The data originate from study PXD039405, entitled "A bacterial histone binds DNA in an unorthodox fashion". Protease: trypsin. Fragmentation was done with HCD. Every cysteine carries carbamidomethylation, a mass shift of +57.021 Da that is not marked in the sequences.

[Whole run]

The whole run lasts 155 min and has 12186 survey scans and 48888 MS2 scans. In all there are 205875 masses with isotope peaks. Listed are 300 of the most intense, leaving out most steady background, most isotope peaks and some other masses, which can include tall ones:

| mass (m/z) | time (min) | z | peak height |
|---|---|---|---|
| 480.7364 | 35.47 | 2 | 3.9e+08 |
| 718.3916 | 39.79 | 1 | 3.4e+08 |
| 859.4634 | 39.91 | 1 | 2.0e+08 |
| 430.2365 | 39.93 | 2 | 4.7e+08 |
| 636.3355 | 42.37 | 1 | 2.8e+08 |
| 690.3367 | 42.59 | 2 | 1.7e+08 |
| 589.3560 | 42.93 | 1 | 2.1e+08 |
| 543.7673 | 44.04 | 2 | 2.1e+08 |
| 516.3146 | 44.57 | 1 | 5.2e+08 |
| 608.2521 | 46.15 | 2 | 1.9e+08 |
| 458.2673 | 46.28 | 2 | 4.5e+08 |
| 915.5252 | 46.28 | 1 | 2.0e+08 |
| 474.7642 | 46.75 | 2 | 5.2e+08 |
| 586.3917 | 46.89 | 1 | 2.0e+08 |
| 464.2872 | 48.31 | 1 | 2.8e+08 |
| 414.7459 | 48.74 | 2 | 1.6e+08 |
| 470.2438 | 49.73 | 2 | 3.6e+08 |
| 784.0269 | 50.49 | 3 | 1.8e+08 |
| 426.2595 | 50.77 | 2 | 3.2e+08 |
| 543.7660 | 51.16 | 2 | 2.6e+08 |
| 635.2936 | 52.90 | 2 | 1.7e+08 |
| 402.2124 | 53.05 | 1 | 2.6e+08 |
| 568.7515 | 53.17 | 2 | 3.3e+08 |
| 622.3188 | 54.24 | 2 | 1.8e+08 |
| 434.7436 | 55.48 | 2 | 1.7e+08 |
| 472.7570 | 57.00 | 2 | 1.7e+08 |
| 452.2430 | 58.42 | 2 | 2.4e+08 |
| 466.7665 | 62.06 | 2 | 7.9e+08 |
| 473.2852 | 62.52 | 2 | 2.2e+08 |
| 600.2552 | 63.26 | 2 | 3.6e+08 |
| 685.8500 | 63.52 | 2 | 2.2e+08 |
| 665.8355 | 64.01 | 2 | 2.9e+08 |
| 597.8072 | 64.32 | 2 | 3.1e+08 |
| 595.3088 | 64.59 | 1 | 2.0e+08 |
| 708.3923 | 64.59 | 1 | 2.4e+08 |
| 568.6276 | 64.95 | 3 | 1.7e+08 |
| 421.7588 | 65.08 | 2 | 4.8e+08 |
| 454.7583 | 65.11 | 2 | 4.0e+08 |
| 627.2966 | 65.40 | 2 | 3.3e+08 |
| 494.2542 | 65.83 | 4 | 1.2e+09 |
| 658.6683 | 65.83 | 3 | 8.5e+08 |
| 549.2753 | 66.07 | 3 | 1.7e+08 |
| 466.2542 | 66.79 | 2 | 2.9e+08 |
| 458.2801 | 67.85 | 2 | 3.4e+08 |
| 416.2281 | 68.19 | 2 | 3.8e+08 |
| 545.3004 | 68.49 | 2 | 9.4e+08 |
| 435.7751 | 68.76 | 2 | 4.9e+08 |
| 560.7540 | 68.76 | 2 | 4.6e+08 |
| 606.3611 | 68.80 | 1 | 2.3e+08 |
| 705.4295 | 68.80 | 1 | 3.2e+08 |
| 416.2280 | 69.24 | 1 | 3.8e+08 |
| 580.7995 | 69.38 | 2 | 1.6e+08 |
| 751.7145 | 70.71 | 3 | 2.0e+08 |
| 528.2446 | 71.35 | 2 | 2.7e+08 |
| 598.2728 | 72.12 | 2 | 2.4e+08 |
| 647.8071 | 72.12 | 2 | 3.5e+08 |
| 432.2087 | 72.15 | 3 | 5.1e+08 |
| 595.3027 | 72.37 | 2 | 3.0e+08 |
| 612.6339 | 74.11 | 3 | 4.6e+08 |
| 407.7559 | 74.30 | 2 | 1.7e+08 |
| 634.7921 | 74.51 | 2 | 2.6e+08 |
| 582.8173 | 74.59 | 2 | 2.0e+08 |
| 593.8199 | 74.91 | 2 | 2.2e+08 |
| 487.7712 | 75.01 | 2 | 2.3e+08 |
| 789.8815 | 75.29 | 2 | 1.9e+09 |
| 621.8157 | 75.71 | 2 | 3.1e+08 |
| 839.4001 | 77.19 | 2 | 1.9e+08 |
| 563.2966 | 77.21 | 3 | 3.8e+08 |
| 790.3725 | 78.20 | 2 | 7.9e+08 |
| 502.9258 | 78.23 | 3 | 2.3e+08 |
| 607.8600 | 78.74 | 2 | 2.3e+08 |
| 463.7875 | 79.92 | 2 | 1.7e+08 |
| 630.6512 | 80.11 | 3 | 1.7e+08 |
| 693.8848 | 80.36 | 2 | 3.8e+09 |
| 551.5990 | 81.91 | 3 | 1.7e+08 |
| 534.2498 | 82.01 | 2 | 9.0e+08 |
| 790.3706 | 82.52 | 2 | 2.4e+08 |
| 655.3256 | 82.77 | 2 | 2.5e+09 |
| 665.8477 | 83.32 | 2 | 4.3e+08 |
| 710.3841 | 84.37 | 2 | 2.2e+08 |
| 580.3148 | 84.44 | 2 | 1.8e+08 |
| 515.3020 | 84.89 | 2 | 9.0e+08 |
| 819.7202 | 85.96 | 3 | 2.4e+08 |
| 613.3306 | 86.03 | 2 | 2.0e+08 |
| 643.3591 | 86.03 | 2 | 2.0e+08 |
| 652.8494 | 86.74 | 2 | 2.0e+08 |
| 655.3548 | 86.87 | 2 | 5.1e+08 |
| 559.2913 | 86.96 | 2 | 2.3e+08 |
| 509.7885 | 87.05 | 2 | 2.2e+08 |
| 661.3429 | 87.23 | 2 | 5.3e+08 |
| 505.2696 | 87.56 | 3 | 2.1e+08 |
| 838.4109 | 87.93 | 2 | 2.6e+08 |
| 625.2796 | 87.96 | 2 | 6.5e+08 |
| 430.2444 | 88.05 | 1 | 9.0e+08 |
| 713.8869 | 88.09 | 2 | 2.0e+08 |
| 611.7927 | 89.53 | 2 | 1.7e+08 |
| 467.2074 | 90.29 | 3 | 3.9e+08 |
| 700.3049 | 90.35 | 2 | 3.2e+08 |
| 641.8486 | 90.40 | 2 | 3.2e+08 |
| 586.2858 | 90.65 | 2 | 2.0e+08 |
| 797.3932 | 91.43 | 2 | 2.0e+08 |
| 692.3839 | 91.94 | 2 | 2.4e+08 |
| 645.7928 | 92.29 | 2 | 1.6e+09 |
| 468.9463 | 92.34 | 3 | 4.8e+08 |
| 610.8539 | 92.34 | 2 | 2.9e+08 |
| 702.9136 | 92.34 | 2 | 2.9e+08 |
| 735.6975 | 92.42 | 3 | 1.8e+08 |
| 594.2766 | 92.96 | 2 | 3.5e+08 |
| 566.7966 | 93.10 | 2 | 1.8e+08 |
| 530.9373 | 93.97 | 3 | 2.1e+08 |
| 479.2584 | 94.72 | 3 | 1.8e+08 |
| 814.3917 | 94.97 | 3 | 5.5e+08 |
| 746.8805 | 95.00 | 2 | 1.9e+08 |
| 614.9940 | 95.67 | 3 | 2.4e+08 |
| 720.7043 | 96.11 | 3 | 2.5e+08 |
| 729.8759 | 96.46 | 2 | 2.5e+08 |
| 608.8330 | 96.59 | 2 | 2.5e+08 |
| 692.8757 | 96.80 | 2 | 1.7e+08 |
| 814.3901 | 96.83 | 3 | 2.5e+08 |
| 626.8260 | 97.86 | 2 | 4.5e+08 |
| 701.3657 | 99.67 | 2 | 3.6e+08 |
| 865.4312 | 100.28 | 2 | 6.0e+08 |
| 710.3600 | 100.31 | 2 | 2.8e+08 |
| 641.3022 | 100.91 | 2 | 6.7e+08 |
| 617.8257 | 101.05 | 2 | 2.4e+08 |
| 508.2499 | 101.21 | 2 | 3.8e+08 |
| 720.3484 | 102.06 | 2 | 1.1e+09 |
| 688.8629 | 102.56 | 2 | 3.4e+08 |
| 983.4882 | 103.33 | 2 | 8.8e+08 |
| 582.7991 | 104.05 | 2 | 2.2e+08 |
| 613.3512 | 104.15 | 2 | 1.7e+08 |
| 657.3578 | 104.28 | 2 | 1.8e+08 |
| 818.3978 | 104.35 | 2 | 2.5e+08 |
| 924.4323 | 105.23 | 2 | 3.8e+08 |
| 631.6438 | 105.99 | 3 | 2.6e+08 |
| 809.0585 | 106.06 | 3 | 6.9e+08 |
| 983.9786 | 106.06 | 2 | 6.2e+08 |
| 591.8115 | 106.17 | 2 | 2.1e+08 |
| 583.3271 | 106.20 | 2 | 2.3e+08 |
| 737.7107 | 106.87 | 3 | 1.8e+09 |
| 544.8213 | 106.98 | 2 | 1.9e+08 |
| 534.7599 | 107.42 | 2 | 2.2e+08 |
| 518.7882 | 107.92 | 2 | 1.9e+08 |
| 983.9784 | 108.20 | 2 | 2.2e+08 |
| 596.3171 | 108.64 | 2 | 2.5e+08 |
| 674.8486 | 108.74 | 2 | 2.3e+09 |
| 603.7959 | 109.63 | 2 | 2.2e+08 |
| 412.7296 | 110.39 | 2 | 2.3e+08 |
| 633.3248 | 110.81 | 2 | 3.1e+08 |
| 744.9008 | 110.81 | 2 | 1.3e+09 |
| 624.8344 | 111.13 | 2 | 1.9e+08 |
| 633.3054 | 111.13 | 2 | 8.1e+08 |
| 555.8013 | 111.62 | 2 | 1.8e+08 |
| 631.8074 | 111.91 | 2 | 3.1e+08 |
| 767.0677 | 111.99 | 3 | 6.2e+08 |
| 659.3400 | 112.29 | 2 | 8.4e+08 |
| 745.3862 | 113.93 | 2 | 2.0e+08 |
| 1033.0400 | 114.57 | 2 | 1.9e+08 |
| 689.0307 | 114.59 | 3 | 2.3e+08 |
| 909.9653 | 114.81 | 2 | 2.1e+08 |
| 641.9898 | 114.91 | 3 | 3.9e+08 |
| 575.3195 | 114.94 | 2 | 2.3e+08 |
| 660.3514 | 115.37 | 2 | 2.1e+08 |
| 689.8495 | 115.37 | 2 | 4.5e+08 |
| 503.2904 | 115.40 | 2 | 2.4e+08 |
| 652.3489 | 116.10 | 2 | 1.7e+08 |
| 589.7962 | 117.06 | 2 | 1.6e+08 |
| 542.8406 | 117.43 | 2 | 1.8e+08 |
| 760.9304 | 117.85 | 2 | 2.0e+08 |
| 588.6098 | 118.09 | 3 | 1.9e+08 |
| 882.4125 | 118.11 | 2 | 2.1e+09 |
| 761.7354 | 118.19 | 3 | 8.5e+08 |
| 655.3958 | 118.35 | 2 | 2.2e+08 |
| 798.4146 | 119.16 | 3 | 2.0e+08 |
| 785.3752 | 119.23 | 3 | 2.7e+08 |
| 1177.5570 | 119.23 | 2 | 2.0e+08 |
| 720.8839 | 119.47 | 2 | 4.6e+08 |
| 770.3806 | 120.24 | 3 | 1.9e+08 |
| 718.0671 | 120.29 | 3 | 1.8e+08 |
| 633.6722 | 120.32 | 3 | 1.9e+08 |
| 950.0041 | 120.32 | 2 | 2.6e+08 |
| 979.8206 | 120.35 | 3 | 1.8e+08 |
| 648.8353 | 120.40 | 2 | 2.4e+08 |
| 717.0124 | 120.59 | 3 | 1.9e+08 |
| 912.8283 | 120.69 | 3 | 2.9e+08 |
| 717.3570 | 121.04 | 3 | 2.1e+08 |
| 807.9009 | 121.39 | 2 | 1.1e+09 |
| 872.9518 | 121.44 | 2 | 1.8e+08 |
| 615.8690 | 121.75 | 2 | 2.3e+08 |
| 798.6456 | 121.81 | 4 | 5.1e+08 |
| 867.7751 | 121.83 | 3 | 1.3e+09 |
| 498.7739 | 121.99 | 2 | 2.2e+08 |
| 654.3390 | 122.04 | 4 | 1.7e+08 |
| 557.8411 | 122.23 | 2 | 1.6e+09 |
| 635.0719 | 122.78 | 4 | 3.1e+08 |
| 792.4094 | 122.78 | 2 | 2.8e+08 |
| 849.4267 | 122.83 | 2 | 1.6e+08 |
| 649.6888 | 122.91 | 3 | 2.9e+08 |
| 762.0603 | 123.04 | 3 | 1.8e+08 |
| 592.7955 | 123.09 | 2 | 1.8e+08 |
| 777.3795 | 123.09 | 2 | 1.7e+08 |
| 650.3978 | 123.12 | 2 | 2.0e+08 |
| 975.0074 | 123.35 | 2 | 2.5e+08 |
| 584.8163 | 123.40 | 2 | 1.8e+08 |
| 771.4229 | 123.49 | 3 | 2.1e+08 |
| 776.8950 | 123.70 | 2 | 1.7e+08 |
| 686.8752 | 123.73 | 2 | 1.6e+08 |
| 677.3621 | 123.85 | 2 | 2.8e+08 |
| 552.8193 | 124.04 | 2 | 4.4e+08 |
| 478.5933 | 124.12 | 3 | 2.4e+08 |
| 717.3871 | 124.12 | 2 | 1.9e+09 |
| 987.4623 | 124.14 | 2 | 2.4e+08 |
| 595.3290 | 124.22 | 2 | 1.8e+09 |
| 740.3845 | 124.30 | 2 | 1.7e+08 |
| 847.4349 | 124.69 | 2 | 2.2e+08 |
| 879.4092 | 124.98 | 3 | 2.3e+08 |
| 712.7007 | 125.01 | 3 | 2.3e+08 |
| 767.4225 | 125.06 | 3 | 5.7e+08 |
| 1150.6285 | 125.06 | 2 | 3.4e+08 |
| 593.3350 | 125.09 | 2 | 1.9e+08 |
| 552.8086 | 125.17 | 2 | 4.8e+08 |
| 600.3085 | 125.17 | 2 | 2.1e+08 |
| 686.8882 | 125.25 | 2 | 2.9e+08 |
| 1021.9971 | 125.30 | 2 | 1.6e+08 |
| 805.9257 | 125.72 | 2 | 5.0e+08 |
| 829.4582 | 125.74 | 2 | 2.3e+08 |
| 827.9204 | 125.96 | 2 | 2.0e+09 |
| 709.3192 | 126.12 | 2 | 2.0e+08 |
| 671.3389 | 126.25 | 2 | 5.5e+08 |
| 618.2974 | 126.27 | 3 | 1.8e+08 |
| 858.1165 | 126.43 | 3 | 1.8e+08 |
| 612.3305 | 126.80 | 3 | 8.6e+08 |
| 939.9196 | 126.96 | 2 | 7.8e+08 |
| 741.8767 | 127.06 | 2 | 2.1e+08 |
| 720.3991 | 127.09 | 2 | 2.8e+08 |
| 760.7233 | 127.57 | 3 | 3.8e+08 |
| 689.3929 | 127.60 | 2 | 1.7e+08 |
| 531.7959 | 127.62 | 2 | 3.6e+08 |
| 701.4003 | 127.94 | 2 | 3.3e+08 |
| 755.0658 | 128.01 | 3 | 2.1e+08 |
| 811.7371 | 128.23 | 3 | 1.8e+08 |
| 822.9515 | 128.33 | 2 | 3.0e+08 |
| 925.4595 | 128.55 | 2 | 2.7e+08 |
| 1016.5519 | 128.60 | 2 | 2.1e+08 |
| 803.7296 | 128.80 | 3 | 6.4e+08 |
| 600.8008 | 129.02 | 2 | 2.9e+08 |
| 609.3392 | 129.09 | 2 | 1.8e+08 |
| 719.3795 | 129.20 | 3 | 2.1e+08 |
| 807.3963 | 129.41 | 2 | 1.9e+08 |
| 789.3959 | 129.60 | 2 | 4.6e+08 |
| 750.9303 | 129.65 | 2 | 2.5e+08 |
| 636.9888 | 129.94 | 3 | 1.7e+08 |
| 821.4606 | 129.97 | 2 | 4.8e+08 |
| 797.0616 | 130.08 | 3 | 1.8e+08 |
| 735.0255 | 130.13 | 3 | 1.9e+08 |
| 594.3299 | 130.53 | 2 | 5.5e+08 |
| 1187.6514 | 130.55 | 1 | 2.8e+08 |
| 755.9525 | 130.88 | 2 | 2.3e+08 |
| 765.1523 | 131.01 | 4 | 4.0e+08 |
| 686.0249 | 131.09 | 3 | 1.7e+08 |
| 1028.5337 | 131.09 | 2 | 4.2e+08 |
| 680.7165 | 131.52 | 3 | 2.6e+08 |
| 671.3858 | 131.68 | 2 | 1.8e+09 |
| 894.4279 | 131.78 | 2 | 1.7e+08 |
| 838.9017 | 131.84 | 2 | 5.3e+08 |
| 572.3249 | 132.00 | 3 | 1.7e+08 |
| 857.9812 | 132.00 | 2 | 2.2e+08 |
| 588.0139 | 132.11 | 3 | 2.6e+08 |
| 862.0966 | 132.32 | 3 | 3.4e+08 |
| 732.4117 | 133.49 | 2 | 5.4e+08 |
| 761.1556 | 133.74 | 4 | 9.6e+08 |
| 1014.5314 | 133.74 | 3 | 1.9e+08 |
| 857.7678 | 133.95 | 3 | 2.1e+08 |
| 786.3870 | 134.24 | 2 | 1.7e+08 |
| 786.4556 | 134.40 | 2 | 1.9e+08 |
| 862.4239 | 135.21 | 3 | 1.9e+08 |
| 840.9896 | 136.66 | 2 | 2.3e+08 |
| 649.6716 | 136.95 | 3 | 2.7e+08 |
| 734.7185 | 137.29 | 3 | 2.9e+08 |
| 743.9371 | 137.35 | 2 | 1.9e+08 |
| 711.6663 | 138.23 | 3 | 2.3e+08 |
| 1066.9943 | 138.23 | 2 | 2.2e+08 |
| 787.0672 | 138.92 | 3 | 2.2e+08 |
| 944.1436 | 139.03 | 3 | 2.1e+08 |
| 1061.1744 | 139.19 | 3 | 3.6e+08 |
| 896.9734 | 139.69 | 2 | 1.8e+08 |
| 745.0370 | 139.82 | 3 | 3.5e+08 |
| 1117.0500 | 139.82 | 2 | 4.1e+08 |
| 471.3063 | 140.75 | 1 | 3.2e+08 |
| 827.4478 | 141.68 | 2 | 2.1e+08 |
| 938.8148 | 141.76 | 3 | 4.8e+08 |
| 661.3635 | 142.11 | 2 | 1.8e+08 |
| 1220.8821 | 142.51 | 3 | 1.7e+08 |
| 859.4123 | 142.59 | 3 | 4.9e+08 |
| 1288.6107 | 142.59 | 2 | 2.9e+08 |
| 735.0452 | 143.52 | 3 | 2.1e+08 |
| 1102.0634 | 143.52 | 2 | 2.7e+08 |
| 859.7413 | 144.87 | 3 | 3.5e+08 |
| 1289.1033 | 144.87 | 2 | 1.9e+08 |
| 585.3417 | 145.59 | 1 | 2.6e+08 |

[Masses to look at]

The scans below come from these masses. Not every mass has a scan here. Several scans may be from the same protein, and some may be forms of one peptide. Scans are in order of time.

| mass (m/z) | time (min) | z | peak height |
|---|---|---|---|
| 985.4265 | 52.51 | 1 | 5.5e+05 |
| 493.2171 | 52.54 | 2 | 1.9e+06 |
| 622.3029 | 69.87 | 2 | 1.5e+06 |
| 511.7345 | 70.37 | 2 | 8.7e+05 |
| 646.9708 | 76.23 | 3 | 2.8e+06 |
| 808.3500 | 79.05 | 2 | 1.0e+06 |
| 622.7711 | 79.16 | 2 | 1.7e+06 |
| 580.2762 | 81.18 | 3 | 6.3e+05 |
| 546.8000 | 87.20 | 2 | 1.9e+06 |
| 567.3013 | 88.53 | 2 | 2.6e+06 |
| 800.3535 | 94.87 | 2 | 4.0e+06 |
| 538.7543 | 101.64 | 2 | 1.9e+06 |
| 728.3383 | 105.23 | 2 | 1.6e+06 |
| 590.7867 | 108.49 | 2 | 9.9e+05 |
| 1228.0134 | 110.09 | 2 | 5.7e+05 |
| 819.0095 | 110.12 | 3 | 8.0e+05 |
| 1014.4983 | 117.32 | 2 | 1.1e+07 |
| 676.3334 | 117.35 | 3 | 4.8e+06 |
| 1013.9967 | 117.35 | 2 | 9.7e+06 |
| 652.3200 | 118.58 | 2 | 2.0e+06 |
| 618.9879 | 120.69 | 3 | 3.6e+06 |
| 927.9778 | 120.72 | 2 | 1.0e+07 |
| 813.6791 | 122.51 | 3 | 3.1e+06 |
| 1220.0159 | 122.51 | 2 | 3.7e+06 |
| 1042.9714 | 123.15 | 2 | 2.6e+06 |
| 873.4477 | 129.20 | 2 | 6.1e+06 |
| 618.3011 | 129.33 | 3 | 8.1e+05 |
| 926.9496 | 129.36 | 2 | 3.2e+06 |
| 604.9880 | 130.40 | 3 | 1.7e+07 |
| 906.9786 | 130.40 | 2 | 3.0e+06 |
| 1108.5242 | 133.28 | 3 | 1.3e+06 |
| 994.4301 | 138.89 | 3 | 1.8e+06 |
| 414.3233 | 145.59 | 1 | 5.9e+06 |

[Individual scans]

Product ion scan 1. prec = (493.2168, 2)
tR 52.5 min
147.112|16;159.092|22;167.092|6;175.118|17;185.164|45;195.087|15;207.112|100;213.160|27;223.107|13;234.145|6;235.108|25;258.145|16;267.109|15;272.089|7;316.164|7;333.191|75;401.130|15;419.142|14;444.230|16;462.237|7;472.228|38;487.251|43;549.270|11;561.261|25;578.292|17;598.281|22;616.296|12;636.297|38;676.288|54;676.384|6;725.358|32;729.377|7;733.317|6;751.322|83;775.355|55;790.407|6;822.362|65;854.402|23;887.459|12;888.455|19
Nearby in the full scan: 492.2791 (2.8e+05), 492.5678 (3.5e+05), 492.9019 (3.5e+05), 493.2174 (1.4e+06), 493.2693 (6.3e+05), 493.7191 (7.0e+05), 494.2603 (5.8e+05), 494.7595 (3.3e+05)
Best candidate: YADSSEWK (99%)
From: Ig-like domain-containing protein (Bd0479, Q6MQI7)
Matched peaks: a2 = 207.112, y6 = 751.322, y2 = 333.191, y7 = 822.362, y5 = 636.297, b2 = 235.108, imm W = 159.092, y1 = 147.112, y3-H2O = 444.230, DSSE internal = 419.142, y4 = 549.270, y3 = 462.237, y2-NH3 = 316.164, y6-H2O = 733.317
Apparently also in the isolation window: SGLIEPQDK, charge 2, m/z 493.76; its peaks: b3 = 258.145, y4 = 487.251, y5 = 616.296, y6 = 729.377

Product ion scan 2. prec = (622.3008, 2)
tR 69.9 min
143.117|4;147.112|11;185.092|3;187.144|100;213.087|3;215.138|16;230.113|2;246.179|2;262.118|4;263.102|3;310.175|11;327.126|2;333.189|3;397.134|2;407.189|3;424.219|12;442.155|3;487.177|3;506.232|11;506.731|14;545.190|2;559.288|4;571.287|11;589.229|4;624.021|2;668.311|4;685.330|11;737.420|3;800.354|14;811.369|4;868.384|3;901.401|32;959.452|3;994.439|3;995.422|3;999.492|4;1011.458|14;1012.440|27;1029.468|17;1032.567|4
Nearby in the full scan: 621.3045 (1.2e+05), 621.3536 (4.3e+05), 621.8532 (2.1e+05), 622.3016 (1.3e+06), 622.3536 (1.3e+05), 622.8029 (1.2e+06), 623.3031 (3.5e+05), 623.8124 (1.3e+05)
Best candidate: TLQTDNFNYK (99%)
From: Penicillin G acylase (Bd2313, Q6MKS0)
Matched peaks: a2 = 187.144, y7 = 901.401, y8-NH3 = 1012.440, y8 = 1029.468, b2 = 215.138, y8-H2O = 1011.458, y6 = 800.354, y3 = 424.219, y4 = 571.287, y5 = 685.330, y1 = 147.112, y8-H2O++ = 506.232, y2 = 310.175, y5-NH3 = 668.311, NF internal = 262.118, y3-NH3 = 407.189, QT internal = 230.113

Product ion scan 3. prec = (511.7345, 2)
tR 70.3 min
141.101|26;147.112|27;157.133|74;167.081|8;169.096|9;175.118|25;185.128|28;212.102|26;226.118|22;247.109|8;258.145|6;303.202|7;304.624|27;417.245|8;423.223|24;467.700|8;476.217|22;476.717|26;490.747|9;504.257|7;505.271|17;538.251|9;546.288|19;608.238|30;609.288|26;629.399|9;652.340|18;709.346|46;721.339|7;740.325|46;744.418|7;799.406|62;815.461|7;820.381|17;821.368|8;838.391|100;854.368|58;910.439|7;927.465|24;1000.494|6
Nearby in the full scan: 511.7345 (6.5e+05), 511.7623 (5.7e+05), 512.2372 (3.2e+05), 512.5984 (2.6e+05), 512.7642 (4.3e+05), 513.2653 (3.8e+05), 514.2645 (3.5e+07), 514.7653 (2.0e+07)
Best candidate: APNMADFEK (99%)
From: Penicillin G acylase (Bd2313, Q6MKS0)
Matched peaks: y7 = 854.368, y6 = 740.325, y1 = 147.112, y5 = 609.288, y8++ 13C = 476.717, a2 = 141.101, y3 = 423.223, y8++ = 476.217, y4 = 538.251, b2 = 169.096, y8-NH3++ = 467.700, y2-H2O = 258.145

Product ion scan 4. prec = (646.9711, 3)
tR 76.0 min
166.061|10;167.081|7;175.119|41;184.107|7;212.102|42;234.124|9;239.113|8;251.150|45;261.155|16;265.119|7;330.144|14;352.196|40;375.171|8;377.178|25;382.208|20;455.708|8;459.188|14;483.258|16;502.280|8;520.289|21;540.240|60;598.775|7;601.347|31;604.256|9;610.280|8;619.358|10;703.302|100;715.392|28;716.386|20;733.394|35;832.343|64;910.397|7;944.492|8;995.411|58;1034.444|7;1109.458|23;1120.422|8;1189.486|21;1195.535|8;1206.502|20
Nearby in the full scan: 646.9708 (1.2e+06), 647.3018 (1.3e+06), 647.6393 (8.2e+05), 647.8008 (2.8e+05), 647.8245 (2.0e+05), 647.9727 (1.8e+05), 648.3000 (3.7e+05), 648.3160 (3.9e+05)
Best candidate: IHTPAVNPNYEYYSDR (99%)
From: Ig-like domain-containing protein (Bd0479, Q6MQI7)
Matched peaks: y5 = 703.302, y6 = 832.343, y4 = 540.240, y7 = 995.411, b2 = 251.150, NP internal = 212.102, y1 = 175.119, b3 = 352.196, b7 = 733.394, b6-H2O = 601.347, b7-H2O = 715.392, y3 = 377.178, y8 = 1109.458, b5 = 520.289, y9-NH3 = 1189.486, y9 = 1206.502, PAVN internal = 382.208, b6 = 619.358, b5-H2O = 502.280, HT internal = 239.113, b9 = 944.492, NP-CO internal = 184.107

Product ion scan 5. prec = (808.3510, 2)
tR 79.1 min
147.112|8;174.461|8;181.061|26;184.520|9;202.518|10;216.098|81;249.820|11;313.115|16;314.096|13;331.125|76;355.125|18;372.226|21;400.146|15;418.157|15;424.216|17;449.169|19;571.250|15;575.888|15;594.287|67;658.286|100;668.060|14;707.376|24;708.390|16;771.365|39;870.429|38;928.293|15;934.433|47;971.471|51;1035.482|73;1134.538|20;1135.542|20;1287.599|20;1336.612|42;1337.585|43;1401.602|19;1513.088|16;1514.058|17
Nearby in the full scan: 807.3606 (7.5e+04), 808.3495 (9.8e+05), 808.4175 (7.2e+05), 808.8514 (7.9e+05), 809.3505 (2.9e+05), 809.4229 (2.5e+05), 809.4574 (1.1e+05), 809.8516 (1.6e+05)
Best candidate: SQDSYTYISM[Oxidation]NYK (99%)
From: Uncharacterized protein (Bd2359, Q6MKM9)
Matched peaks: y5 = 658.286, b2 = 216.098, b3 = 331.125, y8 = 1035.482, y5-CH4SO = 594.287, y7 = 934.433, y11-CH4SO = 1336.612, y6 = 771.365, y7-CH4SO = 870.429, y6-CH4SO = 707.376, y9-CH4SO 13C = 1135.542, y9-CH4SO = 1134.538, y3 = 424.216, b3-H2O = 313.115, b4 = 418.157, b4-H2O = 400.146, y4 = 571.250, b3-NH3 = 314.096, y1 = 147.112

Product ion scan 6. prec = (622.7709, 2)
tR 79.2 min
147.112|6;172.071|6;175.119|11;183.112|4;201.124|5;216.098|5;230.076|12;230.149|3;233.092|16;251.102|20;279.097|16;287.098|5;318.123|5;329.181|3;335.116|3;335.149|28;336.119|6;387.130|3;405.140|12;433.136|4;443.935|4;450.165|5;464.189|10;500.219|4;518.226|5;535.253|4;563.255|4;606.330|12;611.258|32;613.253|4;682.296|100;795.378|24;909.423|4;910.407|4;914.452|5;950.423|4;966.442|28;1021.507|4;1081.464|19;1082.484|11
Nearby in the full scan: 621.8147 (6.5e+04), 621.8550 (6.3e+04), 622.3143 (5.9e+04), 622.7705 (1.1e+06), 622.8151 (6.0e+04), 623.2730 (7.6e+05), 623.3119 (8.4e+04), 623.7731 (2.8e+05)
Best candidate: YDGNIAFECR (99%)
From: Ig-like domain-containing protein (Bd0479, Q6MQI7)
Matched peaks: y5 = 682.296, y4 = 611.258, y2 = 335.149, y8 = 966.442, y6 = 795.378, a2 = 251.102, y9 = 1081.464, b2 = 279.097, y1 = 175.119, y3 = 464.189, GN internal = 172.071, b3 = 336.119, b4 = 450.165, y2-NH3 = 318.123, DGN internal = 287.098, y7 = 909.423, a5 = 535.253, b4-NH3 = 433.136, b8 = 910.407, b5 = 563.255

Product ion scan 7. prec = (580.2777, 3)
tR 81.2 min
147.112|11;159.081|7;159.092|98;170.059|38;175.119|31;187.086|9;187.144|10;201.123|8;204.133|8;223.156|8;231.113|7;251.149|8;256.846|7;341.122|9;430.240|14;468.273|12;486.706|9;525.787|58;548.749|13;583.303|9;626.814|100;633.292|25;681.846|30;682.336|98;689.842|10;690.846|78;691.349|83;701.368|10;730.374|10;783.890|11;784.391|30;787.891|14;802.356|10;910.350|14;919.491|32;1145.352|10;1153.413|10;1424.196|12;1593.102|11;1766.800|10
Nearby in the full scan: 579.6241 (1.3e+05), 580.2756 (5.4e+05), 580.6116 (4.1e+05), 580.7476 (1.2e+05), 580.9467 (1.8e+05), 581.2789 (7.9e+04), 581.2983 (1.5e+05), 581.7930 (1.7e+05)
Best candidate: GDWQSDDRYQTLVR (99%)
From: Penicillin G acylase (Bd2313, Q6MKS0)
Matched peaks: y10++ = 626.814, imm W = 159.092, y11-NH3++ = 682.336, y11++ 13C = 691.349, y11++ = 690.846, y8++ = 525.787, y1 = 175.119, y11-H2O++ = 681.846, y7++ = 468.273, y12++ = 783.890, y9++ = 583.303, b3-H2O = 341.122

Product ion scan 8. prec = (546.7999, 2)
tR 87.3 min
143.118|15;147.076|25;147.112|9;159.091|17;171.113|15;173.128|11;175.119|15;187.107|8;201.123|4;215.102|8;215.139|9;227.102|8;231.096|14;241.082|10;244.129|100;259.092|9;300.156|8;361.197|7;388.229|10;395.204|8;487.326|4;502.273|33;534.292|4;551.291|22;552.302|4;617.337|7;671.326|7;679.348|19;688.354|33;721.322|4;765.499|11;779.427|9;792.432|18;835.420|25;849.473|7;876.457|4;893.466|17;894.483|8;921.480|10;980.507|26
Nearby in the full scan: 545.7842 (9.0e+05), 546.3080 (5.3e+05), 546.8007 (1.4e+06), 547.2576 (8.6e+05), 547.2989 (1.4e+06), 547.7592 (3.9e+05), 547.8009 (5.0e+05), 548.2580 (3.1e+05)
Best candidate: GLELQGVGYR as its M+1 isotope (90%)
From: Large ribosomal subunit protein uL6 (rplF, Q6MJ27)
Matched peaks: y5 = 551.291, y6 = 679.348, y7 = 792.432, a2 = 143.118, y1 = 175.119, b2 = 171.113, y8 = 921.480, b3 = 300.156, y3 = 395.204

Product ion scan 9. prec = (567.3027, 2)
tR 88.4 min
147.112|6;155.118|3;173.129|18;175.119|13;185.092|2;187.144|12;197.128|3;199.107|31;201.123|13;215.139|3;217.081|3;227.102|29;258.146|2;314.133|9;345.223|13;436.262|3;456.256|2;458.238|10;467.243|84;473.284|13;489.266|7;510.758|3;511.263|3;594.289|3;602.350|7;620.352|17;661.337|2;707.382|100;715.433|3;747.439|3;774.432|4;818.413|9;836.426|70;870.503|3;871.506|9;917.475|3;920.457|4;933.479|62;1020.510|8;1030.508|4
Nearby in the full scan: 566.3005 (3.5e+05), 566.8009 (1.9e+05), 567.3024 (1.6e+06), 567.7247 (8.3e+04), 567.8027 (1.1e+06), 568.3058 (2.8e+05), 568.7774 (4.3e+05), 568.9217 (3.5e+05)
Best candidate: LSPESFQGLR (99%)
From: Penicillin G acylase (Bd2313, Q6MKS0)
Matched peaks: y6 = 707.382, y8++ = 467.243, y7 = 836.426, y8 = 933.479, PE-CO internal = 199.107, PE internal = 227.102, a2 = 173.129, y5 = 620.352, y3 = 345.223, y4 = 473.284, y1 = 175.119, b2 = 201.123, y8-H2O++ = 458.238, y7-H2O = 818.413, SPE internal = 314.133, y9 = 1020.510, y9++ 13C = 511.263, y9++ = 510.758, ES internal = 217.081, SP internal = 185.092, y4-NH3 = 456.256

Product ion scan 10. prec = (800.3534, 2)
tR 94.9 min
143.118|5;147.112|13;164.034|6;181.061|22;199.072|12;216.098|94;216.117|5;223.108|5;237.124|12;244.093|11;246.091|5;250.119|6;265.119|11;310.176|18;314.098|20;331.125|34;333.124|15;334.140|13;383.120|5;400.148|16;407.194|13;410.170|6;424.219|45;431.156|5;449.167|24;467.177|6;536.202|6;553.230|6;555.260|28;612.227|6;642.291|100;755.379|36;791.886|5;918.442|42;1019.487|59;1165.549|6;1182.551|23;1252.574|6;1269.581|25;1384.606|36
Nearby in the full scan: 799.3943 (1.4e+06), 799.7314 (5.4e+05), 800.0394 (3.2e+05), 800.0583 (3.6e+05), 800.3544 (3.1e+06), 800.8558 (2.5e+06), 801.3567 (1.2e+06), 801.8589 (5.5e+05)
Against scan 5, the neutral mass is about 16.00 Da lighter. The peaks in common include that scan's b2, b3, y1 and y3. Moved by the same mass: scan 5's y4 to 555.260, y5 to 642.291, y6 to 755.379, y7 to 918.442, y8 to 1019.487.
Best candidate: SQDSYTYISMNYK (99%)
From: Uncharacterized protein (Bd2359, Q6MKM9)
Matched peaks: y5 = 642.291, b2 = 216.098, y8 = 1019.487, y3 = 424.219, y7 = 918.442, y6 = 755.379, y11 = 1384.606, b3 = 331.125, y4 = 555.260, y10 = 1269.581, y9 = 1182.551, b3-NH3 = 314.098, y2 = 310.176, b4-H2O = 400.148, SMN internal = 333.124, y1 = 147.112, y3-NH3 = 407.194, b2-NH3 = 199.072, YT-CO internal = 237.124, QD internal = 244.093, YT internal = 265.119, DSYT internal = 467.177, MN internal = 246.091

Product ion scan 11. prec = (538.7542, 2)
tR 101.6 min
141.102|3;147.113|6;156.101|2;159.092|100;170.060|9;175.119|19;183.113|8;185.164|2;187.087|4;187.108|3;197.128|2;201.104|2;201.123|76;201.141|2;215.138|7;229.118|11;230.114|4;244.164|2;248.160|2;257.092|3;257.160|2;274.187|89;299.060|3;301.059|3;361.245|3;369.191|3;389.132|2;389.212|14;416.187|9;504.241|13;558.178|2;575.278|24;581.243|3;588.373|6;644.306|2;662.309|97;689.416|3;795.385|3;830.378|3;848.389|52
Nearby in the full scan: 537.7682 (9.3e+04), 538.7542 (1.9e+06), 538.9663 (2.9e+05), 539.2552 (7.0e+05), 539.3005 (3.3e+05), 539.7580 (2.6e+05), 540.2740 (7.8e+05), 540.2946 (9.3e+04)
Best candidate: DLWSADDVR (99%)
From: Penicillin G acylase (Bd2313, Q6MKS0)
Matched peaks: imm W = 159.092, y6 = 662.309, y2 = 274.187, a2 = 201.123, y7 = 848.389, y5 = 575.278, y1 = 175.119, y3 = 389.212, y4 = 504.241, b2 = 229.118, y7-NH3++ = 416.187, y7-H2O = 830.378, y2-NH3 = 257.160, y6-H2O = 644.306, SADD internal = 389.132

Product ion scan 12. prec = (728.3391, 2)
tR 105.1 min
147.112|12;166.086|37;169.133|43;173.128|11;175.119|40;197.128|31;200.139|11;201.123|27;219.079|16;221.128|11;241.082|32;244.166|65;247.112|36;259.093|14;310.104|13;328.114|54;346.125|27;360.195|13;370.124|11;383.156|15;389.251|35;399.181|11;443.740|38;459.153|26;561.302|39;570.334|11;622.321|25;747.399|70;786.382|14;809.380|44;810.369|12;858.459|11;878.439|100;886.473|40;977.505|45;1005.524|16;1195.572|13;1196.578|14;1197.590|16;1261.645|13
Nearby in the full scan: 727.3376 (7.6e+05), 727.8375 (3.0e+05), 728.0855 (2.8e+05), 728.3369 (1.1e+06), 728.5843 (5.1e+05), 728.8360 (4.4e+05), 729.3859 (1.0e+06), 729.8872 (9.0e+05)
Best candidate: EESMVMSVGDTLR as its M+2 isotope (99%)
From: Uncharacterized protein (Bd2359, Q6MKM9)
Matched peaks: y8 = 878.439, y7 = 747.399, b3-H2O = 328.114, y9 = 977.505, y1 = 175.119, y5 = 561.302, y3 = 389.251, b2-H2O = 241.082, b3 = 346.125, b4-H2O = 459.153, SM internal = 219.079, y11 13C2 = 1197.590, y11 13C = 1196.578, b2 = 259.093, y11 = 1195.572

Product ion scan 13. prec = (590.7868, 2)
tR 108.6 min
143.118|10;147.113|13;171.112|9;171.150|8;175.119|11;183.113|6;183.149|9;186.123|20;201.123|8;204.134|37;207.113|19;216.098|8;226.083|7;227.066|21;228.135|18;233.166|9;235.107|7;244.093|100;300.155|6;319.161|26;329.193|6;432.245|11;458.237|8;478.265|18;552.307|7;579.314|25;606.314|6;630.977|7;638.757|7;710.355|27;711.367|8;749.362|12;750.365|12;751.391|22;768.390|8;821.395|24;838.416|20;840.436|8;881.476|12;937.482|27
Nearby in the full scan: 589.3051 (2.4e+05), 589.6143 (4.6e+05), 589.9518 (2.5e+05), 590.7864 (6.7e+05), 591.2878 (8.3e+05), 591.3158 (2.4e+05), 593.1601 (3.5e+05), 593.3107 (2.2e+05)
Best candidate: DQVQMFLDGK (99%)
From: Penicillin G acylase (Bd2313, Q6MKS0)
Matched peaks: b2 = 244.093, y2 = 204.134, y6 = 710.355, y8 = 937.482, y3 = 319.161, y5 = 579.314, b2-NH3 = 227.066, y7 = 838.416, y2-H2O = 186.123, QV internal = 228.135, y1 = 147.113, y4 = 432.245, a2 = 216.098, b2-H2O = 226.083

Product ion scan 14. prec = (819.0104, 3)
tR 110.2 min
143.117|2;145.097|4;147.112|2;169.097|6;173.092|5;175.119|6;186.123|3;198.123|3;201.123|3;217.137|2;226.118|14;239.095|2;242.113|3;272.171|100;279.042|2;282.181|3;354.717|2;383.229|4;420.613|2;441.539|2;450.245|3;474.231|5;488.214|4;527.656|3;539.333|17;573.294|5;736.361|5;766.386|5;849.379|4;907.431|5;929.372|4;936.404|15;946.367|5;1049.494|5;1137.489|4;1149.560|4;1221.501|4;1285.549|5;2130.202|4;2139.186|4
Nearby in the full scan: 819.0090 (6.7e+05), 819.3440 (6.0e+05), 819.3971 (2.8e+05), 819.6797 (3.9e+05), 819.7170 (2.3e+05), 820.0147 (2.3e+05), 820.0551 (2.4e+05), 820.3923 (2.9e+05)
Best candidate: TASFNYDM[Oxidation]PQFDDGNYVSDPR (90%)
From: Uncharacterized protein (Bd2359, Q6MKM9)
Matched peaks: y2 = 272.171, PQ internal = 226.118, y1 = 175.119, y6 = 736.361, y8 = 907.431, y5 = 573.294, b2 = 173.092, b8 = 946.367, y4 = 474.231, a2 = 145.097, y10 = 1137.489, PQFD internal = 488.214, PQ-CO internal = 198.123, b3-H2O = 242.113

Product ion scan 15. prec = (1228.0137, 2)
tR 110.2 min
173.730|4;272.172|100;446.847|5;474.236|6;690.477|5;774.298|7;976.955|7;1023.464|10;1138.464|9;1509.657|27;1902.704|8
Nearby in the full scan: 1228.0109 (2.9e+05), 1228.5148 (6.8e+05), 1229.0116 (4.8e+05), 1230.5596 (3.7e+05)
Best candidate: TASFNYDM[Oxidation]PQFDDGNYVSDPR (60%); or something unlisted (40%)
From: Uncharacterized protein (Bd2359, Q6MKM9), if the peptide is right
Matched peaks: y2 = 272.172, y13 = 1509.657, y4 = 474.236

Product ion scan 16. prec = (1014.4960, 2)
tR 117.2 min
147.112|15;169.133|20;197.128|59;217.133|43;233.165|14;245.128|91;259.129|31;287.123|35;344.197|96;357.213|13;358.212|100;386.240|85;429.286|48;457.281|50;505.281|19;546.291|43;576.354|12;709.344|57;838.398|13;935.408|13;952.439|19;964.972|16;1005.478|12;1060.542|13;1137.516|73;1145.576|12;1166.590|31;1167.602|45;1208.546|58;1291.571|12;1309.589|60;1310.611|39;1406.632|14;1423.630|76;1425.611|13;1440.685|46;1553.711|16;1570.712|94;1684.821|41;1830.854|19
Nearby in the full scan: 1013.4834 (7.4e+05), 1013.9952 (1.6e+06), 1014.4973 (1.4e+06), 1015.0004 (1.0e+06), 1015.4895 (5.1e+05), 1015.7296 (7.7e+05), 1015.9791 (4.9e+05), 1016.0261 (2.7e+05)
Best candidate: VPFIFNTAGQNEYGDQVK as its M+1 isotope (99%)
From: Uncharacterized protein (Bd2359, Q6MKM9)
Matched peaks: PFI internal = 358.212, b3 = 344.197, y14 = 1570.712, PF internal = 245.128, y13 = 1423.630, y10 = 1137.516, y12 = 1309.589, b2 = 197.128, y11 = 1208.546, y6 = 709.344, b4 = 457.281, a4 = 429.286, y5 = 546.291, PF-CO internal = 217.133, a2 = 169.133, PFIF internal = 505.281, y16 = 1830.854, y8 = 952.439, y14-NH3 = 1553.711, y1 = 147.112, y13-NH3 = 1406.632, y3-NH3 = 357.213, y8-NH3 = 935.408, y7 = 838.398, precursor-NH3++ = 1005.478, y12-H2O = 1291.571

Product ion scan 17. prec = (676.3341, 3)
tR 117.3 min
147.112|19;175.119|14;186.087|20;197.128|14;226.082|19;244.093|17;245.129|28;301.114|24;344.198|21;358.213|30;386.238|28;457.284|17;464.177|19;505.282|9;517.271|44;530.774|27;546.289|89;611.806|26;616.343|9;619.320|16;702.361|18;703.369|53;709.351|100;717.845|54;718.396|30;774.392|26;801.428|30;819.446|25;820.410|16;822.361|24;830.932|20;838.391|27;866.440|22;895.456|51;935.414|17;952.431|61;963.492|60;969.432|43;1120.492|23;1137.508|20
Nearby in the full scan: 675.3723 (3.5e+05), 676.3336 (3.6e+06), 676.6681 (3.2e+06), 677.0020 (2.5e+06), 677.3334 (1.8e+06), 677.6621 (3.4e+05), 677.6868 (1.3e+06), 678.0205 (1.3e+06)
Best candidate: VPFIFNTAGQNEYGDQVK (99%)
From: Uncharacterized protein (Bd2359, Q6MKM9)
Matched peaks: y6 = 709.351, y5 = 546.289, y8 = 952.431, PFI internal = 358.213, b6 = 718.396, b7-H2O = 801.428, PF internal = 245.129, y7 = 838.391, b7 = 819.446, GDQ internal = 301.114, y10-NH3 = 1120.492, b3 = 344.198, GQ internal = 186.087, y10 = 1137.508, NE-H2O internal = 226.082, NEYG internal = 464.177, y1 = 147.112, y8-NH3 = 935.414, NE internal = 244.093, b4 = 457.284, PFIFN internal = 619.320, b2 = 197.128, PFIF internal = 505.282

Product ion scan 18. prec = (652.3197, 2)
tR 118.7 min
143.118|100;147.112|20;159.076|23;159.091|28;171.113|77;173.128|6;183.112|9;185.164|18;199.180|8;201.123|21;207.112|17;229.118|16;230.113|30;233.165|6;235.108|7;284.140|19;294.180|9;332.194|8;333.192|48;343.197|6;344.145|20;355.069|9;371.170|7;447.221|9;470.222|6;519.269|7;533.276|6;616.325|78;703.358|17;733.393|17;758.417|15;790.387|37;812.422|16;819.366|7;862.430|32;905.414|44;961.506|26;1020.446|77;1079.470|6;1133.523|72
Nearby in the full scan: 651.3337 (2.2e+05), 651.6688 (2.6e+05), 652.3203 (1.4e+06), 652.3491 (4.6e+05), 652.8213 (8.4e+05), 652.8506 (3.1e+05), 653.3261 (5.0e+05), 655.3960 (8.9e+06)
Best candidate: AVLDDSSPWWK (99%)
From: Penicillin G acylase (Bd2313, Q6MKS0)
Matched peaks: a2 = 143.118, y4 = 616.325, y8 = 1020.446, b2 = 171.113, y9 = 1133.523, y2 = 333.192, y7 = 905.414, y6 = 790.387, imm W = 159.091, LD-CO internal = 201.123, y1 = 147.112, LDD internal = 344.145, PW internal = 284.140, y5 = 703.358, LD internal = 229.118, SPW internal = 371.170, y3 = 519.269

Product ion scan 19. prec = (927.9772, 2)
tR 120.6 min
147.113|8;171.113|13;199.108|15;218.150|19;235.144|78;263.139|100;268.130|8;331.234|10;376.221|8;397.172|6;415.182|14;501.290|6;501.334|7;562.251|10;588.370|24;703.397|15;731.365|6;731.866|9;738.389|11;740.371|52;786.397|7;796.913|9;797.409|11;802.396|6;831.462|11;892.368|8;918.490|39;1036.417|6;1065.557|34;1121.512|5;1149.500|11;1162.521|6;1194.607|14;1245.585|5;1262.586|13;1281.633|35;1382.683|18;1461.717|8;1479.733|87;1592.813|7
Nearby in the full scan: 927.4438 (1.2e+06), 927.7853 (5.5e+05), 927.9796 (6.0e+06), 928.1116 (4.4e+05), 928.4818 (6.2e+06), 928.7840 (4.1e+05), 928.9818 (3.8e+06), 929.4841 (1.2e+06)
Best candidate: VYLPTSEFSQDSGLIAK (99%)
From: Uncharacterized protein (Bd2359, Q6MKM9)
Matched peaks: b2 = 263.139, y14 = 1479.733, a2 = 235.144, y14++ = 740.371, y9 = 918.490, y12 = 1281.633, y10 = 1065.557, y6 = 588.370, y2 = 218.150, y13 = 1382.683, y7 = 703.397, PT internal = 199.108, PTSE internal = 415.182, y11 = 1194.607, GL internal = 171.113, y15++ 13C = 797.409, y8 = 831.462, PTSEF internal = 562.251, y3 = 331.234, y14-H2O++ 13C = 731.866, y15++ = 796.913, y1 = 147.113, y14-H2O = 1461.717, b3 = 376.221, y15 = 1592.813, y14-H2O++ = 731.365

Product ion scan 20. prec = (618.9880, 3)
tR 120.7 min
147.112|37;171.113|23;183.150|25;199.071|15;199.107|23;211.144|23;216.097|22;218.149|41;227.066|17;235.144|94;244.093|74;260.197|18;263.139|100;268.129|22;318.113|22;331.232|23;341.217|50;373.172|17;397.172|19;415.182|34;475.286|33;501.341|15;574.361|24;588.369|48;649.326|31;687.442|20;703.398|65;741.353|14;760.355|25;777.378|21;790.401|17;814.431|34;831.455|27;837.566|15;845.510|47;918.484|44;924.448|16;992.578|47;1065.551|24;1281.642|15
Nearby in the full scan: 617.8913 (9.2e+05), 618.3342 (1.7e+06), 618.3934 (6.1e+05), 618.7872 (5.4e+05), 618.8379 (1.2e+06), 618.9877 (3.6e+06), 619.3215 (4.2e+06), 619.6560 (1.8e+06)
The same neutral mass as scan 19, in a different charge state and at about the same time. Shared peaks include scan 19's y2, y3, y6, y7, y8, y9, y10 and y12.
Best candidate: VYLPTSEFSQDSGLIAK (99%)
From: Uncharacterized protein (Bd2359, Q6MKM9)
Matched peaks: b2 = 263.139, a2 = 235.144, y7 = 703.398, y6 = 588.369, y9 = 918.484, y2 = 218.149, y1 = 147.112, PTSE internal = 415.182, y8-NH3 = 814.431, y8 = 831.455, LP-CO internal = 183.150, y10 = 1065.551, LP internal = 211.144, y3 = 331.232, GL internal = 171.113, PT internal = 199.107, SQ internal = 216.097, b7 = 790.401, DSGL internal = 373.172, y5 = 501.341, y12 = 1281.642
Apparently also in the isolation window: DQFGTLVSQLK, charge 2, m/z 618.34; its peaks: b2 = 244.093, y2 = 260.197, y4 = 475.286, y6 = 687.442, y8 = 845.510, y9 = 992.578

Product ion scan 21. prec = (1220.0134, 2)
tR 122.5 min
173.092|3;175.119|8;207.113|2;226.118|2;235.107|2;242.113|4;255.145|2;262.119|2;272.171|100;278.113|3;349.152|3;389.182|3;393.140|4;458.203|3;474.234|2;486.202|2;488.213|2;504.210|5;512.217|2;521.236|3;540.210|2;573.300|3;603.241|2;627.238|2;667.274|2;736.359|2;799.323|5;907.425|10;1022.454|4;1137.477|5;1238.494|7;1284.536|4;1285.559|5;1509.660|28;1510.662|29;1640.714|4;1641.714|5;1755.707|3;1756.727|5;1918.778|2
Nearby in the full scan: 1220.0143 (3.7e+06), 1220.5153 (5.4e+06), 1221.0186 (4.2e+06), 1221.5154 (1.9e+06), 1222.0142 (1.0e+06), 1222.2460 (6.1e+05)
Relative to scan 14, the neutral mass is about 16.00 Da lighter. The peaks in common include scan 14's b2, y1, y2, y4, y5, y6, y8 and y10.
Best candidate: TASFNYDMPQFDDGNYVSDPR (99%)
From: Uncharacterized protein (Bd2359, Q6MKM9)
Matched peaks: y2 = 272.171, y13 13C = 1510.662, y13 = 1509.660, y8 = 907.425, y1 = 175.119, y14 13C = 1641.714, b7 = 799.323, b5-NH3 = 504.210, y10 = 1137.477, y14 = 1640.714, y9 = 1022.454, b3-H2O = 242.113, y11 = 1284.536, NYD internal = 393.140, y15 = 1755.707, b2 = 173.092, SFN internal = 349.152, y5 = 573.300, NY internal = 278.113, b4-H2O = 389.182, b5 = 521.236, b6-NH3 = 667.274, SF-CO internal = 207.113, FN internal = 262.119, y2-NH3 = 255.145, y16 = 1918.778, PQ internal = 226.118, SF internal = 235.107, PQFDD internal = 603.241, y4 = 474.234, FNYD internal = 540.210, y6 = 736.359, PQFD internal = 488.213, SFNY internal = 512.217

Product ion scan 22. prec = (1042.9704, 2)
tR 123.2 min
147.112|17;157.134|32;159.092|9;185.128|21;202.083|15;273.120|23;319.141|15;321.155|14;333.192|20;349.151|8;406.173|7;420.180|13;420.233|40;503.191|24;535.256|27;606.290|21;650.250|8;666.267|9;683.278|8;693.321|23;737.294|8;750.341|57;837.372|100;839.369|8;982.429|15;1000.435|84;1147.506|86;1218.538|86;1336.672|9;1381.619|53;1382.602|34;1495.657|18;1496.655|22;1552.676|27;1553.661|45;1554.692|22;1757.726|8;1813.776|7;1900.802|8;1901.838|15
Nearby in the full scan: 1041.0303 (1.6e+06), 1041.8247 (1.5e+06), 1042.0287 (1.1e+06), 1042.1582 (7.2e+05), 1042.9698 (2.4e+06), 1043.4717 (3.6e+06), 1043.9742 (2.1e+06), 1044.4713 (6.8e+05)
Best candidate: AISGGFGNYAFYSGSADSWK (99%)
From: Ig-like domain-containing protein (Bd0479, Q6MQI7)
Matched peaks: y8 = 837.372, y11 = 1218.538, y10 = 1147.506, y9 = 1000.435, y7 = 750.341, y12 = 1381.619, a2 = 157.134, y14 = 1552.676, y4 = 535.256, y6 = 693.321, y13 13C = 1496.655, b2 = 185.128, y5 = 606.290, y2 = 333.192, y13 = 1495.657, y1 = 147.112, FGN internal = 319.141, SGG internal = 202.083, y9-H2O = 982.429, imm W = 159.092, NYA internal = 349.151, y18 = 1900.802, y17 = 1813.776, GNYA internal = 406.173

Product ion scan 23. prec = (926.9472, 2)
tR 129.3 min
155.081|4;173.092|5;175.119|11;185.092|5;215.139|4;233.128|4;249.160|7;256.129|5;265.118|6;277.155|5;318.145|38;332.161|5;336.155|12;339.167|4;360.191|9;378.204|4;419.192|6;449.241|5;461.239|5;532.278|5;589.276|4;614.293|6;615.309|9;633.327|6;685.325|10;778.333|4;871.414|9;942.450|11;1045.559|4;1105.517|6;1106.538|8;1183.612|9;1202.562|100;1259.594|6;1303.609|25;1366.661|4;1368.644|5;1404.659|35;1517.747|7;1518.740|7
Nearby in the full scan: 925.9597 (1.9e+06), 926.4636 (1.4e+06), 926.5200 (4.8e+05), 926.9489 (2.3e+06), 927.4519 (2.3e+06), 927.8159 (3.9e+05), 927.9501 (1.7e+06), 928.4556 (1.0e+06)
Best candidate: ATYLTTPYAWAFYER (99%)
From: Penicillin G acylase (Bd2313, Q6MKS0)
Matched peaks: y9 = 1202.562, b3-H2O = 318.145, y11 = 1404.659, y10 = 1303.609, b3 = 336.155, y7 = 942.450, y1 = 175.119, y5 = 685.325, y6 = 871.414, TYL-H2O internal = 360.191, YL-CO internal = 249.160, y12 13C = 1518.740, y12 = 1517.747, b6-H2O = 633.327, TY internal = 265.118, y4 = 614.293, y8 = 1105.517, PYA internal = 332.161, b5-H2O = 532.278, b2 = 173.092, b4 = 449.241, YL internal = 277.155, PYAWA internal = 589.276, b2-H2O = 155.081, LT internal = 215.139, TYL internal = 378.204

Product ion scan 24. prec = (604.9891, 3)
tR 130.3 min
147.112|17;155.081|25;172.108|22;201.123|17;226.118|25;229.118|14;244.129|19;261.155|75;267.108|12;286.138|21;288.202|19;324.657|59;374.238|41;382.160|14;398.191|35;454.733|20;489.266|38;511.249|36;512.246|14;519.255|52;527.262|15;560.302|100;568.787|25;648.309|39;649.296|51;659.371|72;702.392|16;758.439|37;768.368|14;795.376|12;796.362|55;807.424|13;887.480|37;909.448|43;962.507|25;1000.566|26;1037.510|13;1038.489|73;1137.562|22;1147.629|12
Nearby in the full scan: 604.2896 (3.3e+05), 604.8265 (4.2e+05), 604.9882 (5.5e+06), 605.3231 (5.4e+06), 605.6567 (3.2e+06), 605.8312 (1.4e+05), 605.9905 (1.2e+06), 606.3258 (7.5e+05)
Best candidate: QASLEHFLEVVADINK (99%)
From: Uncharacterized protein (Bd2359, Q6MKM9)
Matched peaks: y5 = 560.302, y2 = 261.155, b9-NH3 = 1038.489, y6 = 659.371, b6-H2O++ = 324.657, b7-NH3 = 796.362, b9-H2O++ = 519.255, b6-NH3 = 649.296, b8-NH3 = 909.448, y3 = 374.238, b6-H2O = 648.309, y4 = 489.266, y7 = 758.439, y8 = 887.480, b5-H2O = 511.249, b7-H2O++ = 398.191, y9 = 1000.566, b10-H2O++ = 568.787, a2 = 172.108, b10-NH3 = 1137.562, VAD internal = 286.138, b8-H2O++ = 454.733, y2-NH3 = 244.129, SL internal = 201.123, y1 = 147.112, LEHF internal = 527.262, EV internal = 229.118, b9-H2O = 1037.510, y14++ = 807.424, b7-H2O = 795.376, y10 = 1147.629, EH internal = 267.108

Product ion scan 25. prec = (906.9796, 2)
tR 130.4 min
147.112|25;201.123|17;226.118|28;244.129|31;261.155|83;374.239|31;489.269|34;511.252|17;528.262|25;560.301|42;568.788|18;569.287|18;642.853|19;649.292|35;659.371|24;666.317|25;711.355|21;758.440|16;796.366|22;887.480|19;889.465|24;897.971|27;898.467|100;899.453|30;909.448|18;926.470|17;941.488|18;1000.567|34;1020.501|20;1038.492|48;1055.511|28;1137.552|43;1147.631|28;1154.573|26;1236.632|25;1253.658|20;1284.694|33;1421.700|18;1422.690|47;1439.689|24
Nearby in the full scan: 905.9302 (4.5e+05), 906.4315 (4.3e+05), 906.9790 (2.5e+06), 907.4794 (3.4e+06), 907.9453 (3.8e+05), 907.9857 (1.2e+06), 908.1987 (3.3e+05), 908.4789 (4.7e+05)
The same neutral mass as scan 24, in a different charge state and at about the same time. Shared peaks include that scan's y3, y4, y5, y6, y7, y8, y9 and y10.
Best candidate: QASLEHFLEVVADINK (99%)
From: Uncharacterized protein (Bd2359, Q6MKM9)
Matched peaks: precursor-NH3++ = 898.467, y2 = 261.155, b9-NH3 = 1038.492, b13-NH3 = 1422.690, b10-NH3 = 1137.552, y5 = 560.301, b6-NH3 = 649.292, y9 = 1000.567, y4 = 489.269, y11 = 1284.694, y3 = 374.239, y2-NH3 = 244.129, y10 = 1147.631, b9 = 1055.511, precursor-H2O++ = 897.971, b10 = 1154.573, b9++ = 528.262, b6 = 666.317, b11-NH3 = 1236.632, y1 = 147.112, y6 = 659.371, b7-NH3 = 796.366, b13-H2O++ = 711.355, b11 = 1253.658, y11++ = 642.853, y8 = 887.480, b10-NH3++ = 569.287, b8-NH3 = 909.448, b13-H2O = 1421.700, b10-H2O++ = 568.788, b5-H2O = 511.252, SL internal = 201.123, b8 = 926.470, y7 = 758.440

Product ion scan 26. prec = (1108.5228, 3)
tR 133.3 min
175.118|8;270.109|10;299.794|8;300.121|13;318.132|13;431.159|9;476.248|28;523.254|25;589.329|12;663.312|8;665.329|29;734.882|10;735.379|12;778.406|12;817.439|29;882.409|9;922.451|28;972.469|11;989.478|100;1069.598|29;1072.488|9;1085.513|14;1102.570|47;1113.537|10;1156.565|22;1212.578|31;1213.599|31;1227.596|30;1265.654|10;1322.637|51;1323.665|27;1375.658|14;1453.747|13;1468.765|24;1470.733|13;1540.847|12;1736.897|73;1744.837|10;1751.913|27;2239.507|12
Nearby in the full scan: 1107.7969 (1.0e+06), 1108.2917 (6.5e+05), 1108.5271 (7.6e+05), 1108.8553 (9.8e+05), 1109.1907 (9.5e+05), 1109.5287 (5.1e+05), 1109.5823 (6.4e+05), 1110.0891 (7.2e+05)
Best candidate: SETMLSDVHLVYSM[Oxidation]YDLGYIGDIDLSGNAK as its M+1 isotope (90%)
From: Uncharacterized protein (Bd2359, Q6MKM9)
Matched peaks: y10 = 989.478, y13 = 1322.637, y11 = 1102.570, b11 = 1212.578, y8 = 817.439, y5 = 476.248, b12 = 1375.658, b3 = 318.132, b3-H2O = 300.121, y6 = 589.329, y10-NH3 = 972.469, y12 = 1265.654, b10 = 1113.537, b4-H2O = 431.159

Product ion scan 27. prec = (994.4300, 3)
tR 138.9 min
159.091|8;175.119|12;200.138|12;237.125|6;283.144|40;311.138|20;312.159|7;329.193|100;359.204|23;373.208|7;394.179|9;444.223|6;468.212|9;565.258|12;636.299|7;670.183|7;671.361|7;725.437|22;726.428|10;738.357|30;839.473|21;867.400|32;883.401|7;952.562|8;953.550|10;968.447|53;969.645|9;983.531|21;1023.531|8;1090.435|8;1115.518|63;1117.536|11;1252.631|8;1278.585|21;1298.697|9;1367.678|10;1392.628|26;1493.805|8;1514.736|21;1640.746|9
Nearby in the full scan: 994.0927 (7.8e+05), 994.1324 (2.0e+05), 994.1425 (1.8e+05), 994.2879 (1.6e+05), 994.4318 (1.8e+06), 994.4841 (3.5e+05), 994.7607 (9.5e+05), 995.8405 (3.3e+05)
Best candidate: YFTYTNATYDQGYNYFTEFFDGPR as its M+1 isotope (85%); or something unlisted (15%)
From: Ig-like domain-containing protein (Bd0479, Q6MQI7)
Matched peaks: y3 = 329.193, y9 = 1115.518, y8 = 968.447, a2 = 283.144, y7 = 867.400, y6 = 738.357, y11 = 1392.628, y10 = 1278.585, b2 = 311.138, y1 = 175.119, b3-H2O = 394.179, y4 = 444.223

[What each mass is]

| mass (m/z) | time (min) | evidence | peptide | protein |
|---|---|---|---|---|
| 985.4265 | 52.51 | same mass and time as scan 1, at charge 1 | YADSSEWK | Ig-like domain-containing protein (Q6MQI7) |
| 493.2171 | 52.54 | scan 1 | YADSSEWK | Ig-like domain-containing protein (Q6MQI7) |
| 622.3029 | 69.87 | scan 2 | TLQTDNFNYK | Penicillin G acylase (Q6MKS0) |
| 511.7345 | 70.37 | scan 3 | APNMADFEK | Penicillin G acylase (Q6MKS0) |
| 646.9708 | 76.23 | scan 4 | IHTPAVNPNYEYYSDR | Ig-like domain-containing protein (Q6MQI7) |
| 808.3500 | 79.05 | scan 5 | SQDSYTYISM[Oxidation]NYK | Uncharacterized protein (Q6MKM9) |
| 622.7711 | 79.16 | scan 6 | YDGNIAFECR | Ig-like domain-containing protein (Q6MQI7) |
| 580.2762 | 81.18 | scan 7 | GDWQSDDRYQTLVR | Penicillin G acylase (Q6MKS0) |
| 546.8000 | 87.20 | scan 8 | GLELQGVGYR as its M+1 isotope | rplF |
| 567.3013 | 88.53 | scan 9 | LSPESFQGLR | Penicillin G acylase (Q6MKS0) |
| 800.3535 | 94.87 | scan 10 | SQDSYTYISMNYK | Uncharacterized protein (Q6MKM9) |
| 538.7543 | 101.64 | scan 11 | DLWSADDVR | Penicillin G acylase (Q6MKS0) |
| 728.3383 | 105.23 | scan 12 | EESMVMSVGDTLR as its M+2 isotope | Uncharacterized protein (Q6MKM9) |
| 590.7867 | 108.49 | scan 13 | DQVQMFLDGK | Penicillin G acylase (Q6MKS0) |
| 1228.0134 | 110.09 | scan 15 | TASFNYDM[Oxidation]PQFDDGNYVSDPR (uncertain) | Uncharacterized protein (Q6MKM9), if the peptide is right |
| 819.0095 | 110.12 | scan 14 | TASFNYDM[Oxidation]PQFDDGNYVSDPR | Uncharacterized protein (Q6MKM9) |
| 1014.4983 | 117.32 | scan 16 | VPFIFNTAGQNEYGDQVK as its M+1 isotope | Uncharacterized protein (Q6MKM9) |
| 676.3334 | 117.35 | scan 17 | VPFIFNTAGQNEYGDQVK | Uncharacterized protein (Q6MKM9) |
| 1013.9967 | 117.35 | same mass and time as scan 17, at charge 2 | VPFIFNTAGQNEYGDQVK | Uncharacterized protein (Q6MKM9) |
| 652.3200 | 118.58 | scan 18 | AVLDDSSPWWK | Penicillin G acylase (Q6MKS0) |
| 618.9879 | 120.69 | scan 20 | VYLPTSEFSQDSGLIAK | Uncharacterized protein (Q6MKM9) |
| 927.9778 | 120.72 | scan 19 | VYLPTSEFSQDSGLIAK | Uncharacterized protein (Q6MKM9) |
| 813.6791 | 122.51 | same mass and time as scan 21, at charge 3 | TASFNYDMPQFDDGNYVSDPR | Uncharacterized protein (Q6MKM9) |
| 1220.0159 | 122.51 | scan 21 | TASFNYDMPQFDDGNYVSDPR | Uncharacterized protein (Q6MKM9) |
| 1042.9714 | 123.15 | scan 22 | AISGGFGNYAFYSGSADSWK | Ig-like domain-containing protein (Q6MQI7) |
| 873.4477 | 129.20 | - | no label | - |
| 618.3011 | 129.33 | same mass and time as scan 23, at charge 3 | ATYLTTPYAWAFYER | Penicillin G acylase (Q6MKS0) |
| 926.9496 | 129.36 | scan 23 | ATYLTTPYAWAFYER | Penicillin G acylase (Q6MKS0) |
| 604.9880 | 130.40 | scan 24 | QASLEHFLEVVADINK | Uncharacterized protein (Q6MKM9) |
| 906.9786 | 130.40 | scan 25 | QASLEHFLEVVADINK | Uncharacterized protein (Q6MKM9) |
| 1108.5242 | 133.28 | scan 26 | SETMLSDVHLVYSM[Oxidation]YDLGYIGDIDLSGNAK as its M+1 isotope | Uncharacterized protein (Q6MKM9) |
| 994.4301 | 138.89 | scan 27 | YFTYTNATYDQGYNYFTEFFDGPR as its M+1 isotope | Ig-like domain-containing protein (Q6MQI7) |
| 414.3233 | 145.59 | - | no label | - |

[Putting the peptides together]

- Scans 1, 4, 6, 22 and 27: 5 peptides of Ig-like domain-containing protein (Bd0479, Q6MQI7). These scans cover residues 169-188, 226-249 and 299-332 of its 348 residues.
- Scans 2, 3, 7, 9, 11, 13, 18 and 23: 8 peptides of Penicillin G acylase (Bd2313, Q6MKS0). These scans cover residues 176-185, 377-385, 470-483, 489-507, 574-599 and 710-719 of its 743 residues.
- Scans 5, 10, 12, 14, 16, 17, 19, 20, 21, 24, 25 and 26: 7 peptides of Uncharacterized protein (Bd2359, Q6MKM9). These scans cover residues 25-37, 64-76, 87-151, 182-202 and 207-222 of its 306 residues. Scan 15 may belong here too.